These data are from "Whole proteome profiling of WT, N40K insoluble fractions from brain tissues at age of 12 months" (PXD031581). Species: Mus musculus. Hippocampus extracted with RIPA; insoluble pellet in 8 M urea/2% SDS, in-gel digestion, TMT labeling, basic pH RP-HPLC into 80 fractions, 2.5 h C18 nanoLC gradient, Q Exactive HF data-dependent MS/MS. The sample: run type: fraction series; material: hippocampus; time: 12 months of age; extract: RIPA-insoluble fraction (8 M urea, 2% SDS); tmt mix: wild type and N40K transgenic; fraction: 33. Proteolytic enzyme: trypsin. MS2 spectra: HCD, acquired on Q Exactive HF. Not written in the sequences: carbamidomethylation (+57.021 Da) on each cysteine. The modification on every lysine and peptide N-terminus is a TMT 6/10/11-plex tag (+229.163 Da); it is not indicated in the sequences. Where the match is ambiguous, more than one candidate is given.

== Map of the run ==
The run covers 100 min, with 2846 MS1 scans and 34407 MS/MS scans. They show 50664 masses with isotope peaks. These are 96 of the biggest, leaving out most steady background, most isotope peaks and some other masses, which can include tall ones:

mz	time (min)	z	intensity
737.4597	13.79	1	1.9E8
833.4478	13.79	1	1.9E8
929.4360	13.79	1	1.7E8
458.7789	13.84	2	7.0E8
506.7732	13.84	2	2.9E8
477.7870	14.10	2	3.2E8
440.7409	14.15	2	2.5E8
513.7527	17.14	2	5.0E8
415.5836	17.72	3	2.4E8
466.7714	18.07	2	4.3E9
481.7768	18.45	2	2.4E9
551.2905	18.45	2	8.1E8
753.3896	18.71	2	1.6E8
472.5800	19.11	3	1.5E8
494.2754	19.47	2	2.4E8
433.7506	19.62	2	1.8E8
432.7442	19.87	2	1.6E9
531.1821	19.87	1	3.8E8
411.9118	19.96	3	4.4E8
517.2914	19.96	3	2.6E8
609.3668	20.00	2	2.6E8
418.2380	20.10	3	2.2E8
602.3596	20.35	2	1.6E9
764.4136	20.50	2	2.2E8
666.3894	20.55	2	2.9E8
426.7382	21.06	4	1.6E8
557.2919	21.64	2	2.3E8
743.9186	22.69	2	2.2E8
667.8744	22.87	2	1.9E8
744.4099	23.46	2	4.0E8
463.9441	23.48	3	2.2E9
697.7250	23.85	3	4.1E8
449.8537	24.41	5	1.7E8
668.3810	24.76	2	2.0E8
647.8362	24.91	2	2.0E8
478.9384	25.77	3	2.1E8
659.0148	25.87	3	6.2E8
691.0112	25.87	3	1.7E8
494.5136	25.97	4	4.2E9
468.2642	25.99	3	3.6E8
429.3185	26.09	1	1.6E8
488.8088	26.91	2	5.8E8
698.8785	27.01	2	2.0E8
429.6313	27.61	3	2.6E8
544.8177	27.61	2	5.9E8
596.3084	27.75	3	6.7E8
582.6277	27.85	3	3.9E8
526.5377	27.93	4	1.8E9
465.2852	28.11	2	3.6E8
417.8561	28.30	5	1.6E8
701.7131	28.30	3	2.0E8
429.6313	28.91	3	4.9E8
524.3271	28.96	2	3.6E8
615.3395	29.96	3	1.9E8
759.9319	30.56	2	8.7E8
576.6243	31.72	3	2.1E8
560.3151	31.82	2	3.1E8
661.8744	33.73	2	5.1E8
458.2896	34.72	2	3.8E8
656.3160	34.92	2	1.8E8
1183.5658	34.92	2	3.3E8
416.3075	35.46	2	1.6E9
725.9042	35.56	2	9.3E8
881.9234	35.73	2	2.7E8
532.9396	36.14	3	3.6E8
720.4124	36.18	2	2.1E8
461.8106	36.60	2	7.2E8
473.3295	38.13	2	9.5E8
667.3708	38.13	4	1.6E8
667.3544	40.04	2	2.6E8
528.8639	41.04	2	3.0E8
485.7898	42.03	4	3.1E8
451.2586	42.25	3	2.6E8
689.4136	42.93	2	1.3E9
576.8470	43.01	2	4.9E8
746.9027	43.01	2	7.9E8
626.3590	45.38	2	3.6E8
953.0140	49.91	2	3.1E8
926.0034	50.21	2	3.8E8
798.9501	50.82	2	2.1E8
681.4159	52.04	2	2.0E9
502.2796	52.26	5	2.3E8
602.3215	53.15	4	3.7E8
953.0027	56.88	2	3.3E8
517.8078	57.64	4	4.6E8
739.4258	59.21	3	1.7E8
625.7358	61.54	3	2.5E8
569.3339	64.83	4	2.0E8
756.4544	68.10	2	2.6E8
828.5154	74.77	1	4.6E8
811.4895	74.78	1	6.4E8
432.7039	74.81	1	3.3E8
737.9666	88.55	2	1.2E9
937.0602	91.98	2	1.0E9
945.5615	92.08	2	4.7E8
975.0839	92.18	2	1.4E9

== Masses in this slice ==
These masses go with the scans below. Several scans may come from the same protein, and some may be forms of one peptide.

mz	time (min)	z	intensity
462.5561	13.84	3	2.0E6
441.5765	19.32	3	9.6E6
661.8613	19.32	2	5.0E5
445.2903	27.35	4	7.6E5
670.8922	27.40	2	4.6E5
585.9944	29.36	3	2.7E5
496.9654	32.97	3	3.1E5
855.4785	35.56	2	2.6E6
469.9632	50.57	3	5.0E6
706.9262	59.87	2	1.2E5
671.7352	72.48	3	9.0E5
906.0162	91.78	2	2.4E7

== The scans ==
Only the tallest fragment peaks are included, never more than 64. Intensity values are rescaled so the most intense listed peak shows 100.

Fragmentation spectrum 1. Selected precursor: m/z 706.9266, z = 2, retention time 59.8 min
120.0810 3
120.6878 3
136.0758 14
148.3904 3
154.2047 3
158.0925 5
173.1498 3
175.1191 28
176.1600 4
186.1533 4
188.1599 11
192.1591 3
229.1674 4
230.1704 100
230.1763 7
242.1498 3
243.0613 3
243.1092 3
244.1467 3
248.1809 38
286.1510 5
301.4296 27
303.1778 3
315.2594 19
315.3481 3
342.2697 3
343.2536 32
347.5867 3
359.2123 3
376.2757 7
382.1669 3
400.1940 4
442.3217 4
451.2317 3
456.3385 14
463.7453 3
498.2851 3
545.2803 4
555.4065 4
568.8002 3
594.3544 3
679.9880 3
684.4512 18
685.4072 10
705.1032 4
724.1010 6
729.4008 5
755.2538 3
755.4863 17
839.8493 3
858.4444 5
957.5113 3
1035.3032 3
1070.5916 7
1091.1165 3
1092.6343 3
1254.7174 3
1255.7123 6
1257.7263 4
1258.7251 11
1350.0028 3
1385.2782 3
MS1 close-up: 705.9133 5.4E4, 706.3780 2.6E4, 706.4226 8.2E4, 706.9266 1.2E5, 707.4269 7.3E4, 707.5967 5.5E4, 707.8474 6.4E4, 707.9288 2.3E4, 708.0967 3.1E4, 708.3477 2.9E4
Candidate: IIVEALQNQR (confidence 0.99)
From: Fibronectin (Fn1, P11276)
Peak assignments: 158.0925 y1-NH3, 175.1191 y1, 230.1704 cleaved tag, 286.1510 y2-NH3, 303.1778 y2, 315.2594 a1, 343.2536 b1, 400.1940 y3-NH3, 456.3385 b2, 545.2803 y4, 555.4065 b3, 684.4512 b4, 729.4008 y6, 755.4863 b5, 858.4444 y7, 957.5113 y8, 1070.5916 y9

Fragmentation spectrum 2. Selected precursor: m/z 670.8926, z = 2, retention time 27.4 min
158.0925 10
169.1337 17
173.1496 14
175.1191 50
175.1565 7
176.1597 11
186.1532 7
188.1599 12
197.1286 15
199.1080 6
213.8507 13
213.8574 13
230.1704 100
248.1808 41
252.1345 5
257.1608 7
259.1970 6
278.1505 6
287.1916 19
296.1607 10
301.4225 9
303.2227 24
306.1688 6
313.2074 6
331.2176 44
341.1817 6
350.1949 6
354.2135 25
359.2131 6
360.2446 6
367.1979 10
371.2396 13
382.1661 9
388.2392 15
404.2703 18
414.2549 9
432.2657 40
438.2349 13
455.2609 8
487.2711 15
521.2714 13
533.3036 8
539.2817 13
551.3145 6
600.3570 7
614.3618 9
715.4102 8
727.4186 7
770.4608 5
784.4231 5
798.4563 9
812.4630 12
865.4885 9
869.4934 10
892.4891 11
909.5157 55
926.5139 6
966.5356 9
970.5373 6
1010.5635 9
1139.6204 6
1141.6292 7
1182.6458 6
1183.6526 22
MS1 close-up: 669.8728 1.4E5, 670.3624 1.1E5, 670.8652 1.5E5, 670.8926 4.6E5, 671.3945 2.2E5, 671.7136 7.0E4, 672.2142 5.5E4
Candidate: TTPPTAATPVR (confidence 0.99)
From: Fibronectin (Fn1, P11276)
Peak assignments: 158.0925 y1-NH3, 169.1337 int PV-CO, 175.1191 y1, 197.1286 int PV, 199.1080 int TP, 230.1704 cleaved tag, 257.1608 y2-NH3, 278.1505 int TPP-H2O, 296.1607 int TPP, 303.2227 a1, 331.2176 b1, 341.1817 int PTAA, 354.2135 y3-NH3, 367.1979 int PPTA, 371.2396 y3, 404.2703 a2, 414.2549 b2-H2O, 432.2657 b2, 438.2349 int PPTAA, 455.2609 y9^2, 539.2817 int PPTAAT, 614.3618 y6, 715.4102 y7, 727.4186 b5, 770.4608 a6, 798.4563 b6, 812.4630 y8, 869.4934 b7, 892.4891 y9-NH3, 909.5157 y9, 970.5373 b8, 1010.5635 y10

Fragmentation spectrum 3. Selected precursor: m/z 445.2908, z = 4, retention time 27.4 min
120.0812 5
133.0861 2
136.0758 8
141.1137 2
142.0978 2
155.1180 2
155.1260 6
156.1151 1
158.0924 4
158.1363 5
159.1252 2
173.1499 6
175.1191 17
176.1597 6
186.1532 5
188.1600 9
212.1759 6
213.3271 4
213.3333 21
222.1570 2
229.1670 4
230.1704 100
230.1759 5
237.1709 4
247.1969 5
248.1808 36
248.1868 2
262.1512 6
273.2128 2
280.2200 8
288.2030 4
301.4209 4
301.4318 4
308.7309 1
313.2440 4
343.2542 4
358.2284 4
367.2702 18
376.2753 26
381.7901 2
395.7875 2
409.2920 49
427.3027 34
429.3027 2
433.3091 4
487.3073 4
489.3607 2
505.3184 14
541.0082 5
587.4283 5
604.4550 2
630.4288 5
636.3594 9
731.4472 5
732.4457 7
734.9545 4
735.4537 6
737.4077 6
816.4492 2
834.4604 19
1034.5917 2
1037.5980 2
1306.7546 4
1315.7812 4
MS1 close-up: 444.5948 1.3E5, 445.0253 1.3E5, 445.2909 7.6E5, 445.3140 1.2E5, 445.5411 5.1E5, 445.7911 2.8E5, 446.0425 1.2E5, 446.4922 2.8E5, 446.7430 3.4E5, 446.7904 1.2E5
Candidate: KKPTMEK (confidence 0.99)
From: Dystrophin (Dmd, P11531)
Peak assignments: 230.1704 cleaved tag, 376.2753 y1, 487.3073 y2-H2O, 505.3184 y2, 587.4283 b1, 636.3594 y3, 737.4077 y4, 816.4492 y5-H2O, 834.4604 y5

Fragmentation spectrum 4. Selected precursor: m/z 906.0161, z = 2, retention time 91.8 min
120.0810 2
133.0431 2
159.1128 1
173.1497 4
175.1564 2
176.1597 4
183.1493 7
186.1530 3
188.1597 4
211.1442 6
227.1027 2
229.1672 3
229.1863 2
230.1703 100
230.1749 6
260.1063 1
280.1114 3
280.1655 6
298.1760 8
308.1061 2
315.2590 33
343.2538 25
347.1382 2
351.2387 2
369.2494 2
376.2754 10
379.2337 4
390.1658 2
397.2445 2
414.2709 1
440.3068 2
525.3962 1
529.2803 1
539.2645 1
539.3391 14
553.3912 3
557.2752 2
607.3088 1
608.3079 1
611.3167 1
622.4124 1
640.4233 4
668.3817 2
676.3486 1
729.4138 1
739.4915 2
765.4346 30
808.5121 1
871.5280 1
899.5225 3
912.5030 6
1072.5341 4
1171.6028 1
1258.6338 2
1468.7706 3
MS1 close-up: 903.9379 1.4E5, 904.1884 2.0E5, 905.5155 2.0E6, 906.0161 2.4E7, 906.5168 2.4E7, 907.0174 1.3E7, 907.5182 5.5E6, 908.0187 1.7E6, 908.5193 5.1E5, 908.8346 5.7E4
Candidate: IPLSVCFPEYK (confidence 0.99)
From: Guanine nucleotide-binding protein G(z) subunit alpha (Gnaz, O70443)
Peak assignments: 120.0810 immonium F, 133.0431 immonium C(cam), 183.1493 int PL-CO, 211.1442 int PL, 227.1027 int PE, 230.1703 cleaved tag, 260.1063 int VC, 280.1114 int CF-CO, 280.1655 int PLS-H2O, 298.1760 int PLS, 308.1061 int CF, 315.2590 a1, 343.2538 b1, 347.1382 int SVC, 376.2754 y1, 390.1658 int PEY, 397.2445 int PLSV, 440.3068 b2, 525.3962 a3, 539.3391 y2, 553.3912 b3, 557.2752 int PLSVC, 622.4124 b4-H2O, 640.4233 b4, 668.3817 y3, 739.4915 b5, 765.4346 y4, 871.5280 a6, 899.5225 b6, 912.5030 y5, 1072.5341 y6, 1171.6028 y7, 1258.6338 y8, 1468.7706 y10

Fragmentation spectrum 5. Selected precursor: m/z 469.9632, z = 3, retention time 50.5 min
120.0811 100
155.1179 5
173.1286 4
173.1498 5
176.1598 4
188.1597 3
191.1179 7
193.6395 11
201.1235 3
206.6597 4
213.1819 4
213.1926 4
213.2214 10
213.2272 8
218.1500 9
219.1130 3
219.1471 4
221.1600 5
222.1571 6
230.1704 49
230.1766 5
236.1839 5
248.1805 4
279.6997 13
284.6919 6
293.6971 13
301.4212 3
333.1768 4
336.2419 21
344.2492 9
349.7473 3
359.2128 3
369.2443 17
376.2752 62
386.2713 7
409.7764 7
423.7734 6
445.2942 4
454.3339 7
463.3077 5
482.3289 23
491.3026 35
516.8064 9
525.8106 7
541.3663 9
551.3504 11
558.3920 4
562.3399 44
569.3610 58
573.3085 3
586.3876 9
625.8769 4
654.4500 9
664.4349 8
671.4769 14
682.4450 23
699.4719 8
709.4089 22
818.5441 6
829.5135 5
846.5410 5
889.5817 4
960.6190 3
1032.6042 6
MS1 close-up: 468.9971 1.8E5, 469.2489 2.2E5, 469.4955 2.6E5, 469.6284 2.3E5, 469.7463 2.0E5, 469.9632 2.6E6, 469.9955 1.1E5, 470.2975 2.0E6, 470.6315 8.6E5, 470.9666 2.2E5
Candidate: RLSIFADK (confidence 0.99)
From: Small ribosomal subunit protein mS31 (Mrps31, Q61733)
Peak assignments: 120.0811 immonium F, 173.1286 int LS-CO, 191.1179 int FA-CO, 193.6395 b1^2, 201.1235 int LS, 219.1130 int FA, 230.1704 cleaved tag, 284.6919 b3-H2O^2, 293.6971 b3^2, 376.2752 y1, 386.2713 b1, 423.7734 b5^2, 482.3289 b2-NH3, 491.3026 y2, 516.8064 b7^2, 558.3920 a3, 562.3399 y3, 569.3610 b3-NH3, 586.3876 b3, 671.4769 a4, 682.4450 b4-NH3, 699.4719 b4, 709.4089 y4, 818.5441 a5, 829.5135 b5-NH3, 846.5410 b5, 1032.6042 b7

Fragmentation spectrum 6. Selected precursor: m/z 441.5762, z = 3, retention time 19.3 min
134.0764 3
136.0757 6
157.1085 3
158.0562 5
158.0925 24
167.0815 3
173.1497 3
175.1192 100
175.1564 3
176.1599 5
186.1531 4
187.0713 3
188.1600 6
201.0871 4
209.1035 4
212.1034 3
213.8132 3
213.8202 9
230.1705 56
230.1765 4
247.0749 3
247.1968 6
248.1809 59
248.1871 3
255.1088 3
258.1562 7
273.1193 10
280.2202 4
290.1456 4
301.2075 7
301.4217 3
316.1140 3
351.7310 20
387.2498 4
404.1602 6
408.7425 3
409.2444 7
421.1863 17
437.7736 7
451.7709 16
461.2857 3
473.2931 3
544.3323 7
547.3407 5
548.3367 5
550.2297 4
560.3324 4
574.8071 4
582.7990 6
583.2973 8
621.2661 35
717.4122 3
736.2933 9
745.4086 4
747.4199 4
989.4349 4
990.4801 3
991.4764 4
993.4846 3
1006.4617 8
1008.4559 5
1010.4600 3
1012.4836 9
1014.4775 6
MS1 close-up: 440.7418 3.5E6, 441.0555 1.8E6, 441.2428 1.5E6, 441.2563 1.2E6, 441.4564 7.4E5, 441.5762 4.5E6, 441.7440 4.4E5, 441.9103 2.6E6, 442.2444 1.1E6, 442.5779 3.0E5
Candidate: KDAEMDR (confidence 0.99)
From: Splicing regulator ARVCF (Arvcf, P98203) (or a close relative)
Peak assignments: 157.1085 y1-H2O, 158.0925 y1-NH3, 175.1192 y1, 187.0713 int DA, 201.0871 int AE, 230.1705 cleaved tag, 247.0749 int MD, 273.1193 y2-NH3, 290.1456 y2, 316.1140 int DAE, 351.7310 b2^2, 387.2498 b3^2, 404.1602 y3-NH3, 421.1863 y3, 451.7709 b4^2, 550.2297 y4, 574.8071 b6^2, 621.2661 y5, 736.2933 y6

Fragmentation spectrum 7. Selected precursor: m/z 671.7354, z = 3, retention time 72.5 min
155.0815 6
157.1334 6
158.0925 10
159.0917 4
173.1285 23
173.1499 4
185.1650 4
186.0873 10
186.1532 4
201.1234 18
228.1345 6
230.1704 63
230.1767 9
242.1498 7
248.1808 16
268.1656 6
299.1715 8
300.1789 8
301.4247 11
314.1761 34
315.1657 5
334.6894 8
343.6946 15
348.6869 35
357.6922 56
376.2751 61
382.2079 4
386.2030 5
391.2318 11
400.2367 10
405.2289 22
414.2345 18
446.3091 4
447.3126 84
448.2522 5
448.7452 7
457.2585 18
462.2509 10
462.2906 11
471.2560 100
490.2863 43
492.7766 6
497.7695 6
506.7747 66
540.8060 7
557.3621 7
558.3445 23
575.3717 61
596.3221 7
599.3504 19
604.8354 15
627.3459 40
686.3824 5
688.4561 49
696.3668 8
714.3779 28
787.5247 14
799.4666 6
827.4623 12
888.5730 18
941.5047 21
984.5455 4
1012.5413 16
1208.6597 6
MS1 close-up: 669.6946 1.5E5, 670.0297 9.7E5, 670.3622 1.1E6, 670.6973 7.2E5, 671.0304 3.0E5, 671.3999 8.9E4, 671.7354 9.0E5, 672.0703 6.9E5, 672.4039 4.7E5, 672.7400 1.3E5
Candidate: PYHSLNAITVLQAK (confidence 0.99)
From: Protein phosphatase 1 regulatory subunit 29 (Elfn2, Q68FM6)
Peak assignments: 158.0925 int NA-CO, 173.1285 int SL-CO, 186.0873 int NA, 201.1234 int SL, 228.1345 int LN, 230.1704 cleaved tag, 242.1498 int LQ, 299.1715 int LNA, 314.1761 b3^2, 315.1657 int SLN, 348.6869 b4-H2O^2, 357.6922 b4^2, 376.2751 y1, 386.2030 int SLNA, 405.2289 b5-H2O^2, 414.2345 b5^2, 447.3126 y2, 462.2509 b6-H2O^2, 462.2906 a2, 471.2560 b6^2, 490.2863 b2, 497.7695 b7-H2O^2, 506.7747 b7^2, 557.3621 y3-H2O, 558.3445 y3-NH3, 575.3717 y3, 599.3504 a3, 604.8354 b9-H2O^2, 627.3459 b3, 686.3824 a4, 688.4561 y4, 696.3668 b4-H2O, 714.3779 b4, 787.5247 y5, 799.4666 a5, 827.4623 b5, 888.5730 y6, 941.5047 b6, 984.5455 a7, 1012.5413 b7, 1208.6597 b9-H2O

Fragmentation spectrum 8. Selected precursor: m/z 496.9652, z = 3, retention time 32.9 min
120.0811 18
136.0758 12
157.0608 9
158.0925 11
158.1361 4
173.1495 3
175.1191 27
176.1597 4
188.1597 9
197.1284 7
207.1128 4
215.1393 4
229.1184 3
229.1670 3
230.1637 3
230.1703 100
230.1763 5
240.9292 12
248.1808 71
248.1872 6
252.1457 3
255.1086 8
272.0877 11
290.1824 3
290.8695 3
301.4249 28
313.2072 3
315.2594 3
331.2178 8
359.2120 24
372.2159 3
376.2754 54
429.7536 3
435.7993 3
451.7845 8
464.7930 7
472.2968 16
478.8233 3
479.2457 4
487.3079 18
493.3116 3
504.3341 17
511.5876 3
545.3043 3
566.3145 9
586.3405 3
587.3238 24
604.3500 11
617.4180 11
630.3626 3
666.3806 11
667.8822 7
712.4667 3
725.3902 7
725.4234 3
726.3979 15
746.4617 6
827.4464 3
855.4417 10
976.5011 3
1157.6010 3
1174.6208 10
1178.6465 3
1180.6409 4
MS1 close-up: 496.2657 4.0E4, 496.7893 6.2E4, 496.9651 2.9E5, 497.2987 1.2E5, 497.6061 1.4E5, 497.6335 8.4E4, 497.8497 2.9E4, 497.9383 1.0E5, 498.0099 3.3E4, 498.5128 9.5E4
Candidate: EIDRELQK (confidence 0.99)
From: Dystrophin (Dmd, P11531)
Peak assignments: 230.1703 cleaved tag, 331.2178 a1, 359.2120 b1, 372.2159 b4^2, 376.2754 y1, 451.7845 y5^2, 472.2968 b2, 487.3079 y2-NH3, 504.3341 y2, 587.3238 b3, 617.4180 y3, 726.3979 b4-NH3, 746.4617 y4, 855.4417 b5-NH3

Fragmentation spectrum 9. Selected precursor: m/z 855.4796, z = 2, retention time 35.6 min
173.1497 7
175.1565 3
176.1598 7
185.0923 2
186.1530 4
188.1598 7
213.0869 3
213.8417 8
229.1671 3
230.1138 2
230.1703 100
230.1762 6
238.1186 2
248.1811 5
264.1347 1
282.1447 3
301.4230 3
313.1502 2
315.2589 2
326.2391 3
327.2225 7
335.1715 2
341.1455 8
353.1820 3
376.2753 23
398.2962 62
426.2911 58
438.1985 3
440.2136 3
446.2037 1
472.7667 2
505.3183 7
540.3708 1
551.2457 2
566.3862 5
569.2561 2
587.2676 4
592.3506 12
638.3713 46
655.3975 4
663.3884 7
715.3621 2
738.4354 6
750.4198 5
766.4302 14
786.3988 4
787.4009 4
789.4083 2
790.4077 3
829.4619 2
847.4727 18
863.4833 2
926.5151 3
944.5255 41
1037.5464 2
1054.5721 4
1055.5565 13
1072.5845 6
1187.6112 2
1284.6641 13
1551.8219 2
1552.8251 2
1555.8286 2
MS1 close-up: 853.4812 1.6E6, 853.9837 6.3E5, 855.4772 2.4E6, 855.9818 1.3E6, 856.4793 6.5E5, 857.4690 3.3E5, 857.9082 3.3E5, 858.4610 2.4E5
Candidate: PVPDQPPSASEK (confidence 0.99)
From: Catenin delta-2 (Ctnnd2, O35927)
Peak assignments: 185.0923 int PS, 213.0869 int PD, 230.1703 cleaved tag, 264.1347 int PPS-H2O, 282.1447 int PPS, 327.2225 b1, 341.1455 int PDQ, 353.1820 int PPSA, 376.2753 y1, 398.2962 a2, 426.2911 b2, 438.1985 int PDQP, 440.2136 int VPDQ, 472.7667 y7^2, 505.3183 y2, 569.2561 int PPSASE, 592.3506 y3, 638.3713 b4, 663.3884 y4, 738.4354 a5, 750.4198 y5, 766.4302 b5, 829.4619 y6-H2O, 847.4727 y6, 863.4833 b6, 926.5151 y7-H2O, 944.5255 y7, 1054.5721 y8-H2O, 1055.5565 y8-NH3, 1072.5845 y8, 1187.6112 y9, 1284.6641 y10

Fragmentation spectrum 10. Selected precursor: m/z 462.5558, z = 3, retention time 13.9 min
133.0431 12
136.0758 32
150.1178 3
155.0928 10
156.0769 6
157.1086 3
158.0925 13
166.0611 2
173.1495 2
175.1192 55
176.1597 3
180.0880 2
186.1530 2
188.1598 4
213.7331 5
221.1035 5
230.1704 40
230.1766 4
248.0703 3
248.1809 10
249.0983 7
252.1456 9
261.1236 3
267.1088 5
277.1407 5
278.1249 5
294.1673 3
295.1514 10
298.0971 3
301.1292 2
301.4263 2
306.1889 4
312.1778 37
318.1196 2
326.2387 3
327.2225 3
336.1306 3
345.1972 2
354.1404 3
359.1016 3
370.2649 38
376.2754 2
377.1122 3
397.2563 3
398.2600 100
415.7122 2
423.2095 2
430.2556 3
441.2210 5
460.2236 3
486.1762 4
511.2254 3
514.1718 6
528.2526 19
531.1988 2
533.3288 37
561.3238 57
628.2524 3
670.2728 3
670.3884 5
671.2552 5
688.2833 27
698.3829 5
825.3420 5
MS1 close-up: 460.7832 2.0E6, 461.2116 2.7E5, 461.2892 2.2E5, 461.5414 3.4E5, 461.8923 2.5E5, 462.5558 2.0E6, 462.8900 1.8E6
Candidate: PAYHCSEHR (confidence 0.99)
From: Protein phosphatase 1 regulatory subunit 29 (Elfn2, Q68FM6)
Peak assignments: 133.0431 immonium C(cam), 136.0758 immonium Y, 157.1086 y1-H2O, 158.0925 y1-NH3, 175.1192 y1, 230.1704 cleaved tag, 248.0703 int CS, 249.0983 int EH-H2O, 267.1088 int EH, 294.1673 y2-H2O, 295.1514 y2-NH3, 298.0971 int HC, 301.1292 int YH, 312.1778 y2, 327.2225 b1, 336.1306 y5-NH3^2, 354.1404 int SEH, 359.1016 int CSE-H2O, 370.2649 a2, 377.1122 int CSE, 398.2600 b2, 423.2095 y3-H2O, 441.2210 y3, 511.2254 y4-NH3, 514.1718 int HCSE, 528.2526 y4, 533.3288 a3, 561.3238 b3, 670.2728 y5-H2O, 670.3884 a4, 671.2552 y5-NH3, 688.2833 y5, 698.3829 b4, 825.3420 y6

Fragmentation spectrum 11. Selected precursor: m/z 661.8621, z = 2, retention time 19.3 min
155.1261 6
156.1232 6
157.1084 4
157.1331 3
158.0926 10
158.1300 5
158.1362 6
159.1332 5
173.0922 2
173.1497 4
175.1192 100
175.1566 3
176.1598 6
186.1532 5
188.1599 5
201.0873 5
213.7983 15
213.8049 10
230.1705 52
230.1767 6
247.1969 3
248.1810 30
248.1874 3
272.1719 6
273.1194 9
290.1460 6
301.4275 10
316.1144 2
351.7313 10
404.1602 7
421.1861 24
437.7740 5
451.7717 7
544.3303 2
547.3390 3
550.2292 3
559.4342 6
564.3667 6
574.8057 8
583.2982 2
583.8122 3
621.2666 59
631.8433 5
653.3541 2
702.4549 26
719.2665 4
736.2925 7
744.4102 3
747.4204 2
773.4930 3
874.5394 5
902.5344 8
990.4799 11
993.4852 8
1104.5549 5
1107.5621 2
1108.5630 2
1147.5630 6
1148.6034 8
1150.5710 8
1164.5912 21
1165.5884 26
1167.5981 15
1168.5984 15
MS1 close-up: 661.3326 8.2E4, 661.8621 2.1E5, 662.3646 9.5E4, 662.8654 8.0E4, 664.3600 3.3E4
Same neutral mass as scan 6, in a different charge state and at about the same time. Recurring here: scan 6's b4^2, b6^2, y1, y2, y3, y4, y5 and y6.
Candidate: KDAEMDR (confidence 0.99)
From: Splicing regulator ARVCF (Arvcf, P98203) (or a close relative)
Peak assignments: 157.1084 y1-H2O, 158.0926 y1-NH3, 173.0922 int AE-CO, 175.1192 y1, 201.0873 int AE, 230.1705 cleaved tag, 273.1194 y2-NH3, 290.1460 y2, 316.1144 int DAE, 404.1602 y3-NH3, 421.1861 y3, 451.7717 b4^2, 550.2292 y4, 559.4342 a1, 574.8057 b6^2, 621.2666 y5, 653.3541 precursor-NH3^2, 702.4549 b2, 719.2665 y6-NH3, 736.2925 y6, 773.4930 b3, 874.5394 a4, 902.5344 b4, 1148.6034 b6

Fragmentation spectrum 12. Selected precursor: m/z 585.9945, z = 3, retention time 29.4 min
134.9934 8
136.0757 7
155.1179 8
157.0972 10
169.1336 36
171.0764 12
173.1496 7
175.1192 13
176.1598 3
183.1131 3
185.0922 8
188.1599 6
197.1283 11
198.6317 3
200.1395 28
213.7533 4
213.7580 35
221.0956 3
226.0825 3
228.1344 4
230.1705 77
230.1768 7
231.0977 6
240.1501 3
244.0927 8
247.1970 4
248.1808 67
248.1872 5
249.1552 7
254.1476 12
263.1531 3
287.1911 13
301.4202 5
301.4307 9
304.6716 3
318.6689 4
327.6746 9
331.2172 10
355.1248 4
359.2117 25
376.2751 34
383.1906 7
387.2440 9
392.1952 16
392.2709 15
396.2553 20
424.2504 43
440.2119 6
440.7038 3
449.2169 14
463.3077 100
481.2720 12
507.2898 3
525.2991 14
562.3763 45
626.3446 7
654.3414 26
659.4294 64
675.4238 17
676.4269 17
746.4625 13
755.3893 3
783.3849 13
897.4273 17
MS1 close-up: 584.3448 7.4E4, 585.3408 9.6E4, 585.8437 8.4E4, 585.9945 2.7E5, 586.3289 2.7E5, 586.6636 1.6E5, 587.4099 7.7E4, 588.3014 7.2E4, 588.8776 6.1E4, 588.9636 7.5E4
Candidate: GHTEENLSPVSK (confidence 0.99)
From: Soluble lamin-associated protein of 75 kDa (Fam169a, Q5XG69)
Peak assignments: 157.0972 int SP-CO, 169.1336 int PV-CO, 185.0922 int SP, 197.1283 int PV, 200.1395 int NL-CO, 226.0825 int EN-H2O, 228.1344 int NL, 230.1705 cleaved tag, 231.0977 int TE, 244.0927 int EN, 254.1476 b3-H2O^2, 263.1531 b3^2, 287.1911 b1, 318.6689 b4-H2O^2, 327.6746 b4^2, 376.2751 y1, 383.1906 b5-H2O^2, 392.1952 b5^2, 396.2553 a2, 424.2504 b2, 440.2119 b6-H2O^2, 440.7038 b6-NH3^2, 449.2169 b6^2, 463.3077 y2, 507.2898 b3-H2O, 525.2991 b3, 562.3763 y3, 626.3446 a4, 654.3414 b4, 659.4294 y4, 746.4625 y5, 755.3893 a5, 783.3849 b5, 897.4273 b6

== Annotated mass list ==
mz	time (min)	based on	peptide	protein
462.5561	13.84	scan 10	PAYHCSEHR	Elfn2
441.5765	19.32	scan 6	KDAEMDR	Arvcf (or a close relative)
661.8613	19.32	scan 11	KDAEMDR	Arvcf (or a close relative)
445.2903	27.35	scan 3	KKPTMEK	Dmd
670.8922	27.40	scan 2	TTPPTAATPVR	Fn1
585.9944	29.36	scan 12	GHTEENLSPVSK	Fam169a
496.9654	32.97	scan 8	EIDRELQK	Dmd
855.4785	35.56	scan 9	PVPDQPPSASEK	Ctnnd2
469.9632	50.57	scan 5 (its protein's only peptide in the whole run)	RLSIFADK	Mrps31 (rests on one peptide)
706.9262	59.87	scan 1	IIVEALQNQR	Fn1
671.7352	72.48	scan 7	PYHSLNAITVLQAK	Elfn2
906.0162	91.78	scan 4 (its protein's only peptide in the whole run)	IPLSVCFPEYK	Gnaz (rests on one peptide)

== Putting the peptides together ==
- Scans 1 and 2: 2 peptides of Fibronectin (Fn1, P11276). These scans cover residues 2150-2160 and 2260-2269 of its 2477 residues.
- Scans 3 and 8: 2 peptides of Dystrophin (Dmd, P11531). These scans cover residues 615-621 and 1916-1923 of its 3678 residues.
- Scans 7 and 10: 2 peptides of Protein phosphatase 1 regulatory subunit 29 (Elfn2, Q68FM6). These scans cover residues 231-244 and 704-712 of its 823 residues.